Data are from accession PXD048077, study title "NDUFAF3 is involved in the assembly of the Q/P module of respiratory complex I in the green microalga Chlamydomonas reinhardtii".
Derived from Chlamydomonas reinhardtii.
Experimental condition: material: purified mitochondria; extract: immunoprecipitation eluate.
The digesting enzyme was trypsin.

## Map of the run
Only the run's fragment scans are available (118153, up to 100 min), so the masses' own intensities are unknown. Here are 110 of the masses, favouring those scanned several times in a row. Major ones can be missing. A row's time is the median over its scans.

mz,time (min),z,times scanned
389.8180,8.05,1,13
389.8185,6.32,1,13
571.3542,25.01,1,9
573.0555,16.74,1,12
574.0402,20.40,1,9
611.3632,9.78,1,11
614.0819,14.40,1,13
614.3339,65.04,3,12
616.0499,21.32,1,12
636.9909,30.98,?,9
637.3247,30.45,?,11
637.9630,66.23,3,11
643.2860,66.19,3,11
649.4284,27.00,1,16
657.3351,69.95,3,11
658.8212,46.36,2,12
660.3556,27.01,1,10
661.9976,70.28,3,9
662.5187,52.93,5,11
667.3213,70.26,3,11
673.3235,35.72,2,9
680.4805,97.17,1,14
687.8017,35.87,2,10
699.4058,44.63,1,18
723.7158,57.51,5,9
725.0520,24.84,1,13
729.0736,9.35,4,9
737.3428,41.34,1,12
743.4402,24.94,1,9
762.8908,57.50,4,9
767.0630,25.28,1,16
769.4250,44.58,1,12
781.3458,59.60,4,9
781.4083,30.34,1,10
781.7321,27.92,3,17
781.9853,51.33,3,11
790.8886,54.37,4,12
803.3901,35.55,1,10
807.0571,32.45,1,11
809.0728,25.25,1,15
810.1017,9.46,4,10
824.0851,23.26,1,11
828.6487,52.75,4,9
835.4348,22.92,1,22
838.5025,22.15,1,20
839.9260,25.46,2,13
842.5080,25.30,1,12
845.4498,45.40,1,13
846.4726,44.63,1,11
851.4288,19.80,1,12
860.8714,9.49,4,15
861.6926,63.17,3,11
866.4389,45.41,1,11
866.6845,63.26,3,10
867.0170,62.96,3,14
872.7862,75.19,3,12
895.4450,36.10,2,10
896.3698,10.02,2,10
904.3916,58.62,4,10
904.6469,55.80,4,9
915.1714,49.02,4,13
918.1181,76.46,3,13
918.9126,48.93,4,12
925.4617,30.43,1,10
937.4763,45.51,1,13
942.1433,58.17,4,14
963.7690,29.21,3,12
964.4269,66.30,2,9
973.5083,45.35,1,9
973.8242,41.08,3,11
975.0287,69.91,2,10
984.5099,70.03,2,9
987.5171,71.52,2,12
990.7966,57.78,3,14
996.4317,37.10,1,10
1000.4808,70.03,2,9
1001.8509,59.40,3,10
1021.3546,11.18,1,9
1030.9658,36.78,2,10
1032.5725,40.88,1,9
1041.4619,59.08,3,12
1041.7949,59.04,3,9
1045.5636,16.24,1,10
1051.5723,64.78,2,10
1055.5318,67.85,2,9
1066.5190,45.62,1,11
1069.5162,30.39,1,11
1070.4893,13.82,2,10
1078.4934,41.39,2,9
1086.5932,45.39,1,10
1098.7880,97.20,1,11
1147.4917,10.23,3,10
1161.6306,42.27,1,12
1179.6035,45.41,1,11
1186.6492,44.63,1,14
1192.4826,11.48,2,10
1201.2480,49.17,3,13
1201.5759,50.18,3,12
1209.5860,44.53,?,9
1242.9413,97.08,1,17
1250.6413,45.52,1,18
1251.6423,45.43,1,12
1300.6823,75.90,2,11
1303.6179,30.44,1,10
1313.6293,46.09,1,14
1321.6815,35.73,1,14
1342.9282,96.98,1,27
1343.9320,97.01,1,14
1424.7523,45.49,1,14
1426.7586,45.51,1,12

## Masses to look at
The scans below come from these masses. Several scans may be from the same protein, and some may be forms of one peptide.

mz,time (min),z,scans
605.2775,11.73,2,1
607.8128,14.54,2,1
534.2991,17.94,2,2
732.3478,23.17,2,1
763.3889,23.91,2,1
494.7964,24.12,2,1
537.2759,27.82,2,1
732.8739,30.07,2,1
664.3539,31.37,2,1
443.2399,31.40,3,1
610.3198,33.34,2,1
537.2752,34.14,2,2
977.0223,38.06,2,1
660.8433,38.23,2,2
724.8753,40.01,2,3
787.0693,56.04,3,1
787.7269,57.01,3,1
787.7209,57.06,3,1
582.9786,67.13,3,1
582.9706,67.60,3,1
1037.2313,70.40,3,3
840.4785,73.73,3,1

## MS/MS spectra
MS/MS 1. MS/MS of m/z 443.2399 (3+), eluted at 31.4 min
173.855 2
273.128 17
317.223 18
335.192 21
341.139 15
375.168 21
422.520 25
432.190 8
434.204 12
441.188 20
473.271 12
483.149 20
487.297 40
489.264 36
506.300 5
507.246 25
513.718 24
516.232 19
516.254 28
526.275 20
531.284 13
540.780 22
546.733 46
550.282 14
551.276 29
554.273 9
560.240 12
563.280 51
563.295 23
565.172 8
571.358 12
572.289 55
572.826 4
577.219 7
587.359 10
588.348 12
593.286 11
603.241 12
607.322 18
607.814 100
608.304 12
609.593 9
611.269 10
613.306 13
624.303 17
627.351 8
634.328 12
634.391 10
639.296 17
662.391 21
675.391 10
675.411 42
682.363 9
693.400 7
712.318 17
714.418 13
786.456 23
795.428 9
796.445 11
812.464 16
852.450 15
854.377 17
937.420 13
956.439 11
Ions assigned: 317.223 is y3, 487.297 is y5-H2O, 516.254 is b5, 563.295 is y11-H2O++, 572.289 is y11++, 607.814 is y12++, 675.411 is y7, 795.428 is y8-NH3, 812.464 is y8
Putative IDs: {"LAEAMHAVTSGKL": "very likely"}
Protein: Aspartate aminotransferase (CHLRE_06g257950v5, A0A2K3DMH6)

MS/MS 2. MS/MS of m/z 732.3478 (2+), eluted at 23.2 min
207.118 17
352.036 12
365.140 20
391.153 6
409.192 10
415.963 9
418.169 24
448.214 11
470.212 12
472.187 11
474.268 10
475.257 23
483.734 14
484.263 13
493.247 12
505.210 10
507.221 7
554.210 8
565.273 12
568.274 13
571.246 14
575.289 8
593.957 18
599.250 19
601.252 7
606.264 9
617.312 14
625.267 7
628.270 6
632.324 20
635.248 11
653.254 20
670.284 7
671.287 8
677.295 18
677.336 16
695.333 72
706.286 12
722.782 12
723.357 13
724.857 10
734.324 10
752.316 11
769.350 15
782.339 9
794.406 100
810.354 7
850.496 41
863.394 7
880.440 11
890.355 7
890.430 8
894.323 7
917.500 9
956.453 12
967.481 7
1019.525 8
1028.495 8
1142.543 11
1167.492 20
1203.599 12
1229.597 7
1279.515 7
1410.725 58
Ions assigned: 418.169 is b4-H2O, 475.257 is y4, 599.250 is b5, 653.254 is b6-NH3, 670.284 is b6, 695.333 is y6, 752.316 is b7-NH3, 769.350 is b7, 794.406 is y7, 1028.495 is y9, 1142.543 is y10, 1229.597 is y11
Putative IDs: {"AYSNYAVGYN[Deamidated]NVK": "toss-up", "AYSNYAVGYNN[Deamidated]VK": "toss-up"}
Protein: Uncharacterized protein (CHLRE_06g295450v5, A8IPI7)

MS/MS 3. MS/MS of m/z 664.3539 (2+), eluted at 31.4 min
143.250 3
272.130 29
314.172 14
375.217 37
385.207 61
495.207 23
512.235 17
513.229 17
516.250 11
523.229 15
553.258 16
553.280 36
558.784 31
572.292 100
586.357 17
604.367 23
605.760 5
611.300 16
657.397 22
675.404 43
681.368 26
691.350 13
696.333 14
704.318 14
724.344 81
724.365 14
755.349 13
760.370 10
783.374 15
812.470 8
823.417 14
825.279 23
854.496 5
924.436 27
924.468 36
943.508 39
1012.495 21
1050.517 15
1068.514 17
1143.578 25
The same neutral mass as scan 1, in a different charge state and at about the same time. The peaks in common include that scan's b5, y7, y8 and y11++.
Ions assigned: 314.172 is b3, 385.207 is b4, 516.250 is b5, 572.292 is y11++, 586.357 is y6-H2O, 604.367 is y6, 657.397 is y7-H2O, 675.404 is y7, 724.344 is b7, 812.470 is y8, 823.417 is b8, 924.468 is b9, 943.508 is y9, 1050.517 is b11-H2O, 1068.514 is b11, 1143.578 is y11
Putative IDs: {"LAEAMHAVTSGKL": "near certain"}
Protein: Aspartate aminotransferase (CHLRE_06g257950v5, A0A2K3DMH6)

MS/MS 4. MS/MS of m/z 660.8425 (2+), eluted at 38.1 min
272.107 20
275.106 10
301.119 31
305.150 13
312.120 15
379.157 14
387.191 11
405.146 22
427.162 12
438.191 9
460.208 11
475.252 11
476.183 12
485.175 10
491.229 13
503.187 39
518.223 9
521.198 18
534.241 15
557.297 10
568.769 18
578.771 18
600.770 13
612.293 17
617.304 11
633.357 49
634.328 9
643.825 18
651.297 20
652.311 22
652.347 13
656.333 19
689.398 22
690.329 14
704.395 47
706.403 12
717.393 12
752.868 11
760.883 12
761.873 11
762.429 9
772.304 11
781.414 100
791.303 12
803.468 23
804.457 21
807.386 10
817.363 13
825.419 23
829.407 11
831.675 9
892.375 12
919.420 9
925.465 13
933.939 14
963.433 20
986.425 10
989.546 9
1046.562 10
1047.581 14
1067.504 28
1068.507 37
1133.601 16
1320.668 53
Ions assigned: 405.146 is b4, 518.223 is b5, 617.304 is b6, 633.357 is y6, 704.395 is y7, 803.468 is y8, 1047.581 is y10
Putative IDs: {"SDAMIVAGTLTNK": "likely"}
Protein: NADH:ubiquinone oxidoreductase subunit 10 (CHLRE_12g492300v5, Q6V9B0), if the peptide is right

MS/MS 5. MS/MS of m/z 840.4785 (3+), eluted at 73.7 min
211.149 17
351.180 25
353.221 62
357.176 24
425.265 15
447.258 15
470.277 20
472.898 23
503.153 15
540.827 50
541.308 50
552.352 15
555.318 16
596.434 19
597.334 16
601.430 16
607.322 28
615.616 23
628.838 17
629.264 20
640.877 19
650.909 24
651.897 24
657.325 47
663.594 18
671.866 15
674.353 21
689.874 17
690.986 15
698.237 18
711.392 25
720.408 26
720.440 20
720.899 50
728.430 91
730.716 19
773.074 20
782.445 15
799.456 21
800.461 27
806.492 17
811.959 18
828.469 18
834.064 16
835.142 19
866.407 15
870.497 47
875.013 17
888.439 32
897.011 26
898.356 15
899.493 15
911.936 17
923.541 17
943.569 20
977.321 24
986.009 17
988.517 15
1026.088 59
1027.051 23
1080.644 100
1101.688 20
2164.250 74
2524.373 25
Ions assigned: 357.176 is b3, 540.827 is y11++, 657.325 is b6-NH3, 674.353 is b6, 711.392 is y7-NH3, 720.408 is b14++, 728.430 is y7, 782.445 is y8-NH3, 799.456 is y8, 870.497 is y9, 888.439 is b8, 923.541 is y19++, 1080.644 is y11
Putative IDs: {"QDILGFVDKPLAAAPLAAPSIVNAK": "very likely"}
Protein: Uncharacterized protein (CHLRE_06g295450v5, A8IPI7)

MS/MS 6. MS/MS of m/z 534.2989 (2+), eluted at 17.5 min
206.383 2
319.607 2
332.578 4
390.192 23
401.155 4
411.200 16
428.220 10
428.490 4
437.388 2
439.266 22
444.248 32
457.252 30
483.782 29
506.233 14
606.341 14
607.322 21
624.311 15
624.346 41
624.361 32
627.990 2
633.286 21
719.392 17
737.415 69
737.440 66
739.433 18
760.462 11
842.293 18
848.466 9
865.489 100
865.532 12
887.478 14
Ions assigned: 444.248 is b4, 483.782 is y7++, 606.341 is y4-H2O, 607.322 is y4-NH3, 624.346 is y4, 737.440 is y5, 848.466 is y6-NH3, 865.489 is y6
Putative IDs: {"TTQIWYKK": "very likely"}
Protein: NADH:ubiquinone oxidoreductase subunit 10 (CHLRE_12g492300v5, Q6V9B0)

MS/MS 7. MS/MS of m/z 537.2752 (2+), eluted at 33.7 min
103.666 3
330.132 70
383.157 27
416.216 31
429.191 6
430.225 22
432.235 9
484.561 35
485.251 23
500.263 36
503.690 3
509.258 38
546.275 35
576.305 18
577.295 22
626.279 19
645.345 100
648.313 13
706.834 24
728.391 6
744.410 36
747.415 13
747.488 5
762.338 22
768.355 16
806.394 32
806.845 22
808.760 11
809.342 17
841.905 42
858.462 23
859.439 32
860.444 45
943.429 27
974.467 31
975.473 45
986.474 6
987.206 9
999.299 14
Ions assigned: 330.132 is b3, 429.191 is b4, 430.225 is y7++, 432.235 is y3, 546.275 is y4, 645.345 is y5, 744.410 is y6, 859.439 is y7, 974.467 is y8
Putative IDs: {"VDN[Deamidated]VVNWAR": "near certain"}
Protein: NADH:ubiquinone oxidoreductase subunit 10 (CHLRE_12g492300v5, Q6V9B0)

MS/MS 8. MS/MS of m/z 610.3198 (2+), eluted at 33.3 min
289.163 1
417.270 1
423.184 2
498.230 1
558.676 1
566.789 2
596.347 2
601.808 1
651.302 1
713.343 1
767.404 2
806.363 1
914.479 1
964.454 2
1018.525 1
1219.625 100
Ions assigned: 601.808 is prec-NH3++, 651.302 is b6-NH3, 767.404 is b7, 914.479 is b8, 964.454 is y8, 1219.625 is prec
Putative IDs: {"RVPEADVFMR": "very likely"}
Protein: Uncharacterized protein (CHLRE_06g295450v5, A8IPI7)

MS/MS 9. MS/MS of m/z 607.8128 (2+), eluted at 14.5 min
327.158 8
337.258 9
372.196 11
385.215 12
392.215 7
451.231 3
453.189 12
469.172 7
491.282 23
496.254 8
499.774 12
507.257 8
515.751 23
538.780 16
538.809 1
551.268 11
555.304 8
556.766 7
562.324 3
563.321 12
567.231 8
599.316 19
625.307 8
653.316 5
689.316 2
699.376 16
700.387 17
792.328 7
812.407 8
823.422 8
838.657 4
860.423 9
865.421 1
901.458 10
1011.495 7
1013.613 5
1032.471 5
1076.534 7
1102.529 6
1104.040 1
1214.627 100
Against scan 3, the neutral mass is about 113.08 Da lighter. Shared peaks include scan 3's b4 and b8. Moved by the same mass, divided by the ion's charge: scan 3's y6 to 491.282 (y5 here), y7 to 562.324 (y6 here), y8 to 699.376 (y7 here), y11++ to 515.751 (y10++ here).
Ions assigned: 327.158 is b6++, 385.215 is b4, 392.215 is y4, 451.231 is y9++, 491.282 is y5, 515.751 is y10++, 551.268 is y11++, 562.324 is y6, 653.316 is b6, 699.376 is y7, 812.407 is y8-H2O, 823.422 is b8, 901.458 is y9, 1011.495 is b10, 1214.627 is prec
Putative IDs: {"LAEAMHAVTSGK": "near certain"}
Protein: Aspartate aminotransferase (CHLRE_06g257950v5, A0A2K3DMH6)

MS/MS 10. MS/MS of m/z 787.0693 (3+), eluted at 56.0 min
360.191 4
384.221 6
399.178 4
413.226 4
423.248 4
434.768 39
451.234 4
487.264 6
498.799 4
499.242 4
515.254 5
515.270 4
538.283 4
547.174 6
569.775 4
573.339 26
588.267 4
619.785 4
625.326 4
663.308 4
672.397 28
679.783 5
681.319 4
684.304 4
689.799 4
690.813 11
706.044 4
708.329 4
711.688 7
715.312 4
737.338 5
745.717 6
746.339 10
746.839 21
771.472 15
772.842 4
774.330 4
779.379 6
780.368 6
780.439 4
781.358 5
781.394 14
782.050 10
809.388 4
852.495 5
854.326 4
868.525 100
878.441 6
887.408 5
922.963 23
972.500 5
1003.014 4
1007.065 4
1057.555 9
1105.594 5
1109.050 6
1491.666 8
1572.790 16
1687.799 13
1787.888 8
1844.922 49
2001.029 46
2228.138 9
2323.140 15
Ions assigned: 434.768 is y8++, 498.799 is y9++, 515.270 is b5, 573.339 is y5, 588.267 is b11-NH3++, 672.397 is y6, 737.338 is b14-H2O++, 746.339 is b14++, 771.472 is y7, 781.394 is prec-NH3+++, 868.525 is y8, 922.963 is y17++, 972.500 is y18++, 1057.555 is y20++, 1491.666 is b14, 1687.799 is b16, 1787.888 is y16, 1844.922 is y17, 2001.029 is y19, 2228.138 is y21
Putative IDs: {"MNLGVGAYRDDNGQPVVLDAVR": "near certain"}
Protein: Aspartate aminotransferase (CHLRE_06g257950v5, A0A2K3DMH6)

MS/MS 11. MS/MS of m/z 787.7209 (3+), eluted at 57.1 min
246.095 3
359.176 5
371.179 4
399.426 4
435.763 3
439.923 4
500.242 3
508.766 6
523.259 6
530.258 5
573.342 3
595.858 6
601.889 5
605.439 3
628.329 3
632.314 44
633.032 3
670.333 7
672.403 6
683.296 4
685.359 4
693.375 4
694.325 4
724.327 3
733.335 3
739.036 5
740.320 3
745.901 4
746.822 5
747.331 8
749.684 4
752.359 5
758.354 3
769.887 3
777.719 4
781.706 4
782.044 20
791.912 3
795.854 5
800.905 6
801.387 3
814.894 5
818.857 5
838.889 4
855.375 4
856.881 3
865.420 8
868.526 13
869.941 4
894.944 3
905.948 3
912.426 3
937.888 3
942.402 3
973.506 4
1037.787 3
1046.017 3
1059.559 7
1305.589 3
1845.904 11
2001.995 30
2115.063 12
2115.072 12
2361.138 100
Relative to scan 10, this peptide measures about 1.95 Da heavier. Shared peaks include that scan's y5, y6 and y8. Shifted by that mass, divided by the ion's charge: scan 10's b14++ to 747.331.
Ions assigned: 573.342 is y5, 672.403 is y6, 683.296 is b13++, 747.331 is b14++, 781.706 is prec-H2O+++, 782.044 is prec-NH3+++, 795.854 is b15++, 868.526 is y8, 894.944 is y16++, 1845.904 is y17, 2001.995 is y19, 2115.072 is y20, 2361.138 is prec
Putative IDs: {"MN[Deamidated]LGVGAYRDDN[Deamidated]GQPVVLDAVR": "toss-up", "MNLGVGAYRDDNGQ[Deamidated]PVVLDAVR picked at isotope +1": "long shot"}
Protein: Aspartate aminotransferase (CHLRE_06g257950v5, A0A2K3DMH6), if the peptide is right

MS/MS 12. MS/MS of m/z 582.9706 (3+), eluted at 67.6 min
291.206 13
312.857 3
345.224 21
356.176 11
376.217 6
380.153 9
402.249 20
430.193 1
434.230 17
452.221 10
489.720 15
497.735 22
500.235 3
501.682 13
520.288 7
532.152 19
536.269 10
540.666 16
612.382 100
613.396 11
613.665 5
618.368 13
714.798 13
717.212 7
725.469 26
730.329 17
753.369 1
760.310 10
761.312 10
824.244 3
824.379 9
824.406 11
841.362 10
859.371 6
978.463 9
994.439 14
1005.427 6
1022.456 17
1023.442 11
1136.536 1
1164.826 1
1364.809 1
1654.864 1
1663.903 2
Ions assigned: 345.224 is y3, 402.249 is y4, 430.193 is b8++, 452.221 is b5, 612.382 is y6, 725.469 is y7, 730.329 is b7, 824.406 is y15++, 841.362 is b8-H2O, 859.371 is b8, 994.439 is a9, 1022.456 is b9
Putative IDs: {"VAGSHFMEYLPIGGLR": "near certain"}
Protein: Aspartate aminotransferase (CHLRE_06g257950v5, A0A2K3DMH6)

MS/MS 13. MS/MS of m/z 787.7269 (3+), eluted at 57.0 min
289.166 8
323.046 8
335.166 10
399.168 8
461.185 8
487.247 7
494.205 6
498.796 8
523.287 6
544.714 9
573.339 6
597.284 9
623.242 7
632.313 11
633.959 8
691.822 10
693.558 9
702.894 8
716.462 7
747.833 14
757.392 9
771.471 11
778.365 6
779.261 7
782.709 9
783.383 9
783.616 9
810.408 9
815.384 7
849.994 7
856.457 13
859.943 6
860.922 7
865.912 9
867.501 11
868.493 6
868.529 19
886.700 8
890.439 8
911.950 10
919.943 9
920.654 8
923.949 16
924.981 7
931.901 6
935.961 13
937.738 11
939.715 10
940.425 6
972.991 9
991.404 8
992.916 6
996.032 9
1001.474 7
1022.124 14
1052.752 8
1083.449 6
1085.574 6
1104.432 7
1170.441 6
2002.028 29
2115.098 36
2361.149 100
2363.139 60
Ions assigned: 399.168 is b4-NH3, 498.796 is y9++, 573.339 is y5, 771.471 is y7, 868.529 is y8, 972.991 is y18++, 2002.028 is y19, 2115.098 is y20
Putative IDs: {"MNLGVGAYRDDN[Deamidated]GQPVVLDAVR picked at isotope +1": "long shot", "MN[Deamidated]LGVGAYRDDN[Deamidated]GQPVVLDAVR": "long shot", "MNLGVGAYRDDN[Deamidated]GQ[Deamidated]PVVLDAVR": "long shot"}
Protein: Aspartate aminotransferase (CHLRE_06g257950v5, A0A2K3DMH6), if the peptide is right

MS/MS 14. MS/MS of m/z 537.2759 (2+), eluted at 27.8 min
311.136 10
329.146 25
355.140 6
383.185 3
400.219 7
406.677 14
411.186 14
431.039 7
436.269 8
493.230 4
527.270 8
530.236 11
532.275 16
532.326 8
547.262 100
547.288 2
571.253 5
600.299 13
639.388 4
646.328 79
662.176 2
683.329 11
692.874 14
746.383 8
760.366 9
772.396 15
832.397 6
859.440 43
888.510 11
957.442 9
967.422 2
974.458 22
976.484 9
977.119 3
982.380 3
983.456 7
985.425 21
Ions assigned: 311.136 is b3-H2O, 329.146 is b3, 411.186 is b4-NH3, 530.236 is y4-NH3, 547.262 is y4, 646.328 is y5, 859.440 is y7, 957.442 is y8-NH3, 974.458 is y8
Putative IDs: {"VDNVVN[Deamidated]WAR": "very likely"}
Protein: NADH:ubiquinone oxidoreductase subunit 10 (CHLRE_12g492300v5, Q6V9B0)

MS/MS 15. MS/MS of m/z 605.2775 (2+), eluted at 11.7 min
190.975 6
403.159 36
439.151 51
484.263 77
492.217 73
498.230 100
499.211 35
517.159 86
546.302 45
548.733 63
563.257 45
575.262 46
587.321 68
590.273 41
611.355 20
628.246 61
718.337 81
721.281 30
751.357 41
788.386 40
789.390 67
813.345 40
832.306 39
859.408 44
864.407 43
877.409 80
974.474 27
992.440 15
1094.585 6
Ions assigned: 403.159 is b4-H2O, 492.217 is b5, 546.302 is y5, 721.281 is b8, 789.390 is y8, 832.306 is b9-NH3
Putative IDs: {"AFDSAGN[Deamidated]GQVSR": "toss-up"}
Protein: EF-hand domain-containing protein (CHLRE_10g466650v5, A8I1S7), if the peptide is right

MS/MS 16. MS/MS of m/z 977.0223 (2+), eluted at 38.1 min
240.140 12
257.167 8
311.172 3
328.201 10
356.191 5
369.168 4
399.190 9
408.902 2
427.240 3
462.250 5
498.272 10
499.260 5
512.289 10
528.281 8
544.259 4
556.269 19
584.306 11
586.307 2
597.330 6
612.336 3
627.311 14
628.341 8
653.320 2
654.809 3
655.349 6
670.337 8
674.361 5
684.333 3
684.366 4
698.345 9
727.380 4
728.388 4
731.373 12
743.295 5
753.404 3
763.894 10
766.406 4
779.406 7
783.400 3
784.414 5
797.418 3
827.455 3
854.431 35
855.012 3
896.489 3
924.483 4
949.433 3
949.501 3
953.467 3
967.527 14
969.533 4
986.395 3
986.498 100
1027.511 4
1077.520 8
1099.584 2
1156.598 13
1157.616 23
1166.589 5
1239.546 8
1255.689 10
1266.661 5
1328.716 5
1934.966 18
Ions assigned: 356.191 is b5, 498.272 is b7, 627.311 is b8, 628.341 is y15++, 655.349 is y16-NH3++, 674.361 is y8, 698.345 is b9, 728.388 is y17++, 731.373 is y9, 763.894 is y18++, 779.406 is b10-H2O, 797.418 is b10, 854.431 is b11, 949.501 is b12-H2O, 967.527 is b12, 986.498 is y12, 1099.584 is y13, 1156.598 is y14, 1255.689 is y15
Putative IDs: {"AAAAAAAEAVGLPGTGAAAGASAR": "very likely"}
Protein: Aminopeptidase P N-terminal domain-containing protein (CHLRE_01g046150v5, A0A2K3E7R5)

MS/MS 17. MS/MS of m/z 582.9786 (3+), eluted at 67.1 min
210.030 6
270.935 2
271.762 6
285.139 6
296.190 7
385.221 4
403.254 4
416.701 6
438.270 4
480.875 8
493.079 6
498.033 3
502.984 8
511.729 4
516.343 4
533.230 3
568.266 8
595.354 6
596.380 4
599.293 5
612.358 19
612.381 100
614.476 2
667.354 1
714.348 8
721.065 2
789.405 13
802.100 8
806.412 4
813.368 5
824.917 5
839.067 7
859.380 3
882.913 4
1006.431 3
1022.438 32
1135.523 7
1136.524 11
Same precursor as scan 12 and at about the same time. Recurring here: that scan's b8, b9 and y6.
Ions assigned: 385.221 is y4-NH3, 438.270 is internal PIGGL, 511.729 is b9++, 568.266 is b10++, 595.354 is y6-NH3, 599.293 is b6, 612.381 is y6, 859.380 is b8, 1022.438 is b9, 1135.523 is b10
Putative IDs: {"VAGSHFMEYLPIGGLR": "very likely"}
Protein: Aspartate aminotransferase (CHLRE_06g257950v5, A0A2K3DMH6)

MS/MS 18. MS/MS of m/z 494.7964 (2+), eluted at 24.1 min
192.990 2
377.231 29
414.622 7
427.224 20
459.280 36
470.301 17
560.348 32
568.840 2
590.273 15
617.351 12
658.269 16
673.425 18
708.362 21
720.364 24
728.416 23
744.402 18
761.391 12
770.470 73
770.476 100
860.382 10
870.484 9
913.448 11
Ions assigned: 377.231 is y7-NH3++, 459.280 is y8++, 560.348 is y5, 673.425 is y6, 770.476 is y7
Putative IDs: {"AFPIVDAKK": "near certain"}
Protein: Putative NADH:ubiquinone oxidoreductase 12.5 kDa subunit (CHLRE_07g333900v5, Q6V504)

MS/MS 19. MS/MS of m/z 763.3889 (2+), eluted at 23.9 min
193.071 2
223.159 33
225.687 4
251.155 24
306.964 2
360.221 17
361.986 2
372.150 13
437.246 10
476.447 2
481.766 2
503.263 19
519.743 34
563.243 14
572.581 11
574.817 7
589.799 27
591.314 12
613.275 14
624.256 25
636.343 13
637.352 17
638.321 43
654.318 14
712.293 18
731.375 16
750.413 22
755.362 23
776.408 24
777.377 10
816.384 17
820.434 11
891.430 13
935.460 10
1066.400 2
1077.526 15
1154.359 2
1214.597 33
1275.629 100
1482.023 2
Ions assigned: 223.159 is a2, 251.155 is b2, 372.150 is internal ADAN, 437.246 is y3, 589.799 is y11++, 591.314 is b6, 638.321 is y12++, 731.375 is y6-H2O, 777.377 is b8, 820.434 is y7, 891.430 is b9, 935.460 is y8, 1077.526 is y10, 1275.629 is y12
Putative IDs: {"HLPTAADANPTVYR": "near certain"}
Protein: 60S ribosomal protein L18a (CHLRE_01g047750v5, A8HN50)

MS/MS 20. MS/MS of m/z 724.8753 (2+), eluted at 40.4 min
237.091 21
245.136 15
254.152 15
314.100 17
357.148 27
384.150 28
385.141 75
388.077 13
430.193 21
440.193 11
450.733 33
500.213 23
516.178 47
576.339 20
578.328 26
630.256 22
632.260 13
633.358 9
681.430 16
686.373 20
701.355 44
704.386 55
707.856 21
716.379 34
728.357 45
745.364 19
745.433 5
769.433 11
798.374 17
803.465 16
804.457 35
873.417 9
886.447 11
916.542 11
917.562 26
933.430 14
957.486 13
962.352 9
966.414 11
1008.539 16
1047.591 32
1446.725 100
Ions assigned: 314.100 is b3-NH3, 384.150 is b4-H2O, 385.141 is b4-NH3, 516.178 is b5-NH3, 576.339 is y5, 633.358 is y6, 704.386 is y7, 745.364 is b7, 798.374 is b8-H2O, 803.465 is y8, 873.417 is b9, 916.542 is y9, 1047.591 is y10
Putative IDs: {"QSDAMIVAGTLTNK": "very likely"}
Protein: NADH:ubiquinone oxidoreductase subunit 10 (CHLRE_12g492300v5, Q6V9B0)

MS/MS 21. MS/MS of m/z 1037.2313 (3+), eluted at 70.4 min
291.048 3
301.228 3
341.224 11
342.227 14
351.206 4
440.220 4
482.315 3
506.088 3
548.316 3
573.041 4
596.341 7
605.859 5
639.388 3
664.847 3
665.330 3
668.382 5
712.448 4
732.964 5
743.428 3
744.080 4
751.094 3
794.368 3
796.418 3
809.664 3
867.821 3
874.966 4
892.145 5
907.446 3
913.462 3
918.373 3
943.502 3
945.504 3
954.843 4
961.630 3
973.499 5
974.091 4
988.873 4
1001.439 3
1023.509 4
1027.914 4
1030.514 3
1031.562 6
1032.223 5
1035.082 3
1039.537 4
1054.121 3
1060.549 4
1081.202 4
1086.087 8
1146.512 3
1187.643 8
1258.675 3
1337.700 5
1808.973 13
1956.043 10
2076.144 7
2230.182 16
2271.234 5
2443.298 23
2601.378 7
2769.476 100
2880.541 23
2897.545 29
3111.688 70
Ions assigned: 341.224 is b3, 548.316 is y10-H2O++, 596.341 is b6, 605.859 is y11++, 1031.562 is prec-NH3+++, 1035.082 is y19++, 1808.973 is y17, 1956.043 is y18, 2271.234 is y21, 2443.298 is y23, 2601.378 is y25, 2769.476 is y27, 2880.541 is y28-NH3, 2897.545 is y28
Putative IDs: {"LVQPASAATTTLFGNVEQAPKDPILGITEK": "very likely"}
Protein: Aspartate aminotransferase (CHLRE_06g257950v5, A0A2K3DMH6)

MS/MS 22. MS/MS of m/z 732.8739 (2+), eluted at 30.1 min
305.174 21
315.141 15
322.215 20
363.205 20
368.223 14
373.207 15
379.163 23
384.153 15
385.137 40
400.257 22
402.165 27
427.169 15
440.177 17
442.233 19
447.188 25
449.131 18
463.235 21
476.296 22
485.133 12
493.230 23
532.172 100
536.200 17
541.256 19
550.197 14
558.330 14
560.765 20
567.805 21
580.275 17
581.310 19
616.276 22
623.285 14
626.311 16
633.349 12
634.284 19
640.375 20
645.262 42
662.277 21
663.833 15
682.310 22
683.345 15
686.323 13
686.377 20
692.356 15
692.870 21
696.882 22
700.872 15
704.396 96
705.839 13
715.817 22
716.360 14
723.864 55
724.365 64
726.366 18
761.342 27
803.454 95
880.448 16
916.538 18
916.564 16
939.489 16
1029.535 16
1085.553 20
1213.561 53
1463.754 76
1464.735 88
Against scan 20, the neutral mass is about 16.00 Da heavier. Recurring here: that scan's y6, y7, y8 and y9.
Ions assigned: 373.207 is internal GTLT, 384.153 is b4-H2O, 385.137 is b4-NH3, 402.165 is b4, 447.188 is internal DAM[Oxidation]I, 532.172 is b5-NH3, 567.805 is y11++, 633.349 is y6, 634.284 is a6, 662.277 is b6, 686.377 is y7-H2O, 704.396 is y7, 723.864 is prec-H2O++, 724.365 is prec-H2O++ M+1, 761.342 is b7, 803.454 is y8, 916.538 is y9
Putative IDs: {"QSDAM[Oxidation]IVAGTLTNK": "very likely"}
Protein: NADH:ubiquinone oxidoreductase subunit 10 (CHLRE_12g492300v5, Q6V9B0)

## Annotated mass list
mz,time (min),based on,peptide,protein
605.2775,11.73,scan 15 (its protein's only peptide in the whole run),AFDSAGN[Deamidated]GQVSR (uncertain),"EF-hand domain-containing protein (A8I1S7), if the peptide is right (rests on one peptide)"
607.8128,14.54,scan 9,LAEAMHAVTSGK,Aspartate aminotransferase (A0A2K3DMH6)
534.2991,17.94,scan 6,TTQIWYKK,NADH:ubiquinone oxidoreductase subunit 10 (Q6V9B0)
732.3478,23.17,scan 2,AYSNYAVGYN[Deamidated]NVK (site uncertain),Uncharacterized protein (A8IPI7)
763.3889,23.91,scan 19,HLPTAADANPTVYR,60S ribosomal protein L18a (A8HN50)
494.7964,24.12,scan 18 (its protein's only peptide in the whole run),AFPIVDAKK,Putative NADH:ubiquinone oxidoreductase 12.5 kDa subunit (Q6V504) (rests on one peptide)
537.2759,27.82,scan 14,VDNVVN[Deamidated]WAR,NADH:ubiquinone oxidoreductase subunit 10 (Q6V9B0)
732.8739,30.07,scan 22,QSDAM[Oxidation]IVAGTLTNK,NADH:ubiquinone oxidoreductase subunit 10 (Q6V9B0)
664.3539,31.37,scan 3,LAEAMHAVTSGKL,Aspartate aminotransferase (A0A2K3DMH6)
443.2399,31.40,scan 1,LAEAMHAVTSGKL,Aspartate aminotransferase (A0A2K3DMH6)
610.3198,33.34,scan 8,RVPEADVFMR,Uncharacterized protein (A8IPI7)
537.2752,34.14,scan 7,VDN[Deamidated]VVNWAR,NADH:ubiquinone oxidoreductase subunit 10 (Q6V9B0)
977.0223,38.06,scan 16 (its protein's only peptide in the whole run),AAAAAAAEAVGLPGTGAAAGASAR,Aminopeptidase P N-terminal domain-containing protein (A0A2K3E7R5) (rests on one peptide)
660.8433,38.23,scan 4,SDAMIVAGTLTNK (uncertain),"NADH:ubiquinone oxidoreductase subunit 10 (Q6V9B0), if the peptide is right"
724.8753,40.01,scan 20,QSDAMIVAGTLTNK,NADH:ubiquinone oxidoreductase subunit 10 (Q6V9B0)
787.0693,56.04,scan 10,MNLGVGAYRDDNGQPVVLDAVR,Aspartate aminotransferase (A0A2K3DMH6)
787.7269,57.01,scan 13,MNLGVGAYRDDN[Deamidated]GQPVVLDAVR picked at isotope +1 (only a guess),"Aspartate aminotransferase (A0A2K3DMH6), if the peptide is right"
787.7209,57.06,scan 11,MN[Deamidated]LGVGAYRDDN[Deamidated]GQPVVLDAVR (uncertain),"Aspartate aminotransferase (A0A2K3DMH6), if the peptide is right"
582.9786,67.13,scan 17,VAGSHFMEYLPIGGLR,Aspartate aminotransferase (A0A2K3DMH6)
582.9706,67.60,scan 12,VAGSHFMEYLPIGGLR,Aspartate aminotransferase (A0A2K3DMH6)
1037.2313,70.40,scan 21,LVQPASAATTTLFGNVEQAPKDPILGITEK,Aspartate aminotransferase (A0A2K3DMH6)
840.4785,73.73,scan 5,QDILGFVDKPLAAAPLAAPSIVNAK,Uncharacterized protein (A8IPI7)

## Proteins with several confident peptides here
- Scans 1, 3, 9, 10, 12, 17 and 21: 5 peptides of Aspartate aminotransferase (CHLRE_06g257950v5, A0A2K3DMH6). These scans cover residues 27-56, 66-87, 93-108 and 425-437 of its 437 residues. Scans 11 and 13 may belong here too.
- Scans 2, 5 and 8: 3 peptides of Uncharacterized protein (CHLRE_06g295450v5, A8IPI7). These scans cover residues 121-133, 169-178 and 385-409 of its 418 residues.
- Scans 6, 7, 14, 20 and 22: 3 peptides of NADH:ubiquinone oxidoreductase subunit 10 (CHLRE_12g492300v5, Q6V9B0). These scans cover residues 18-26, 67-80 and 157-164 of its 164 residues. Scan 4 may belong here too.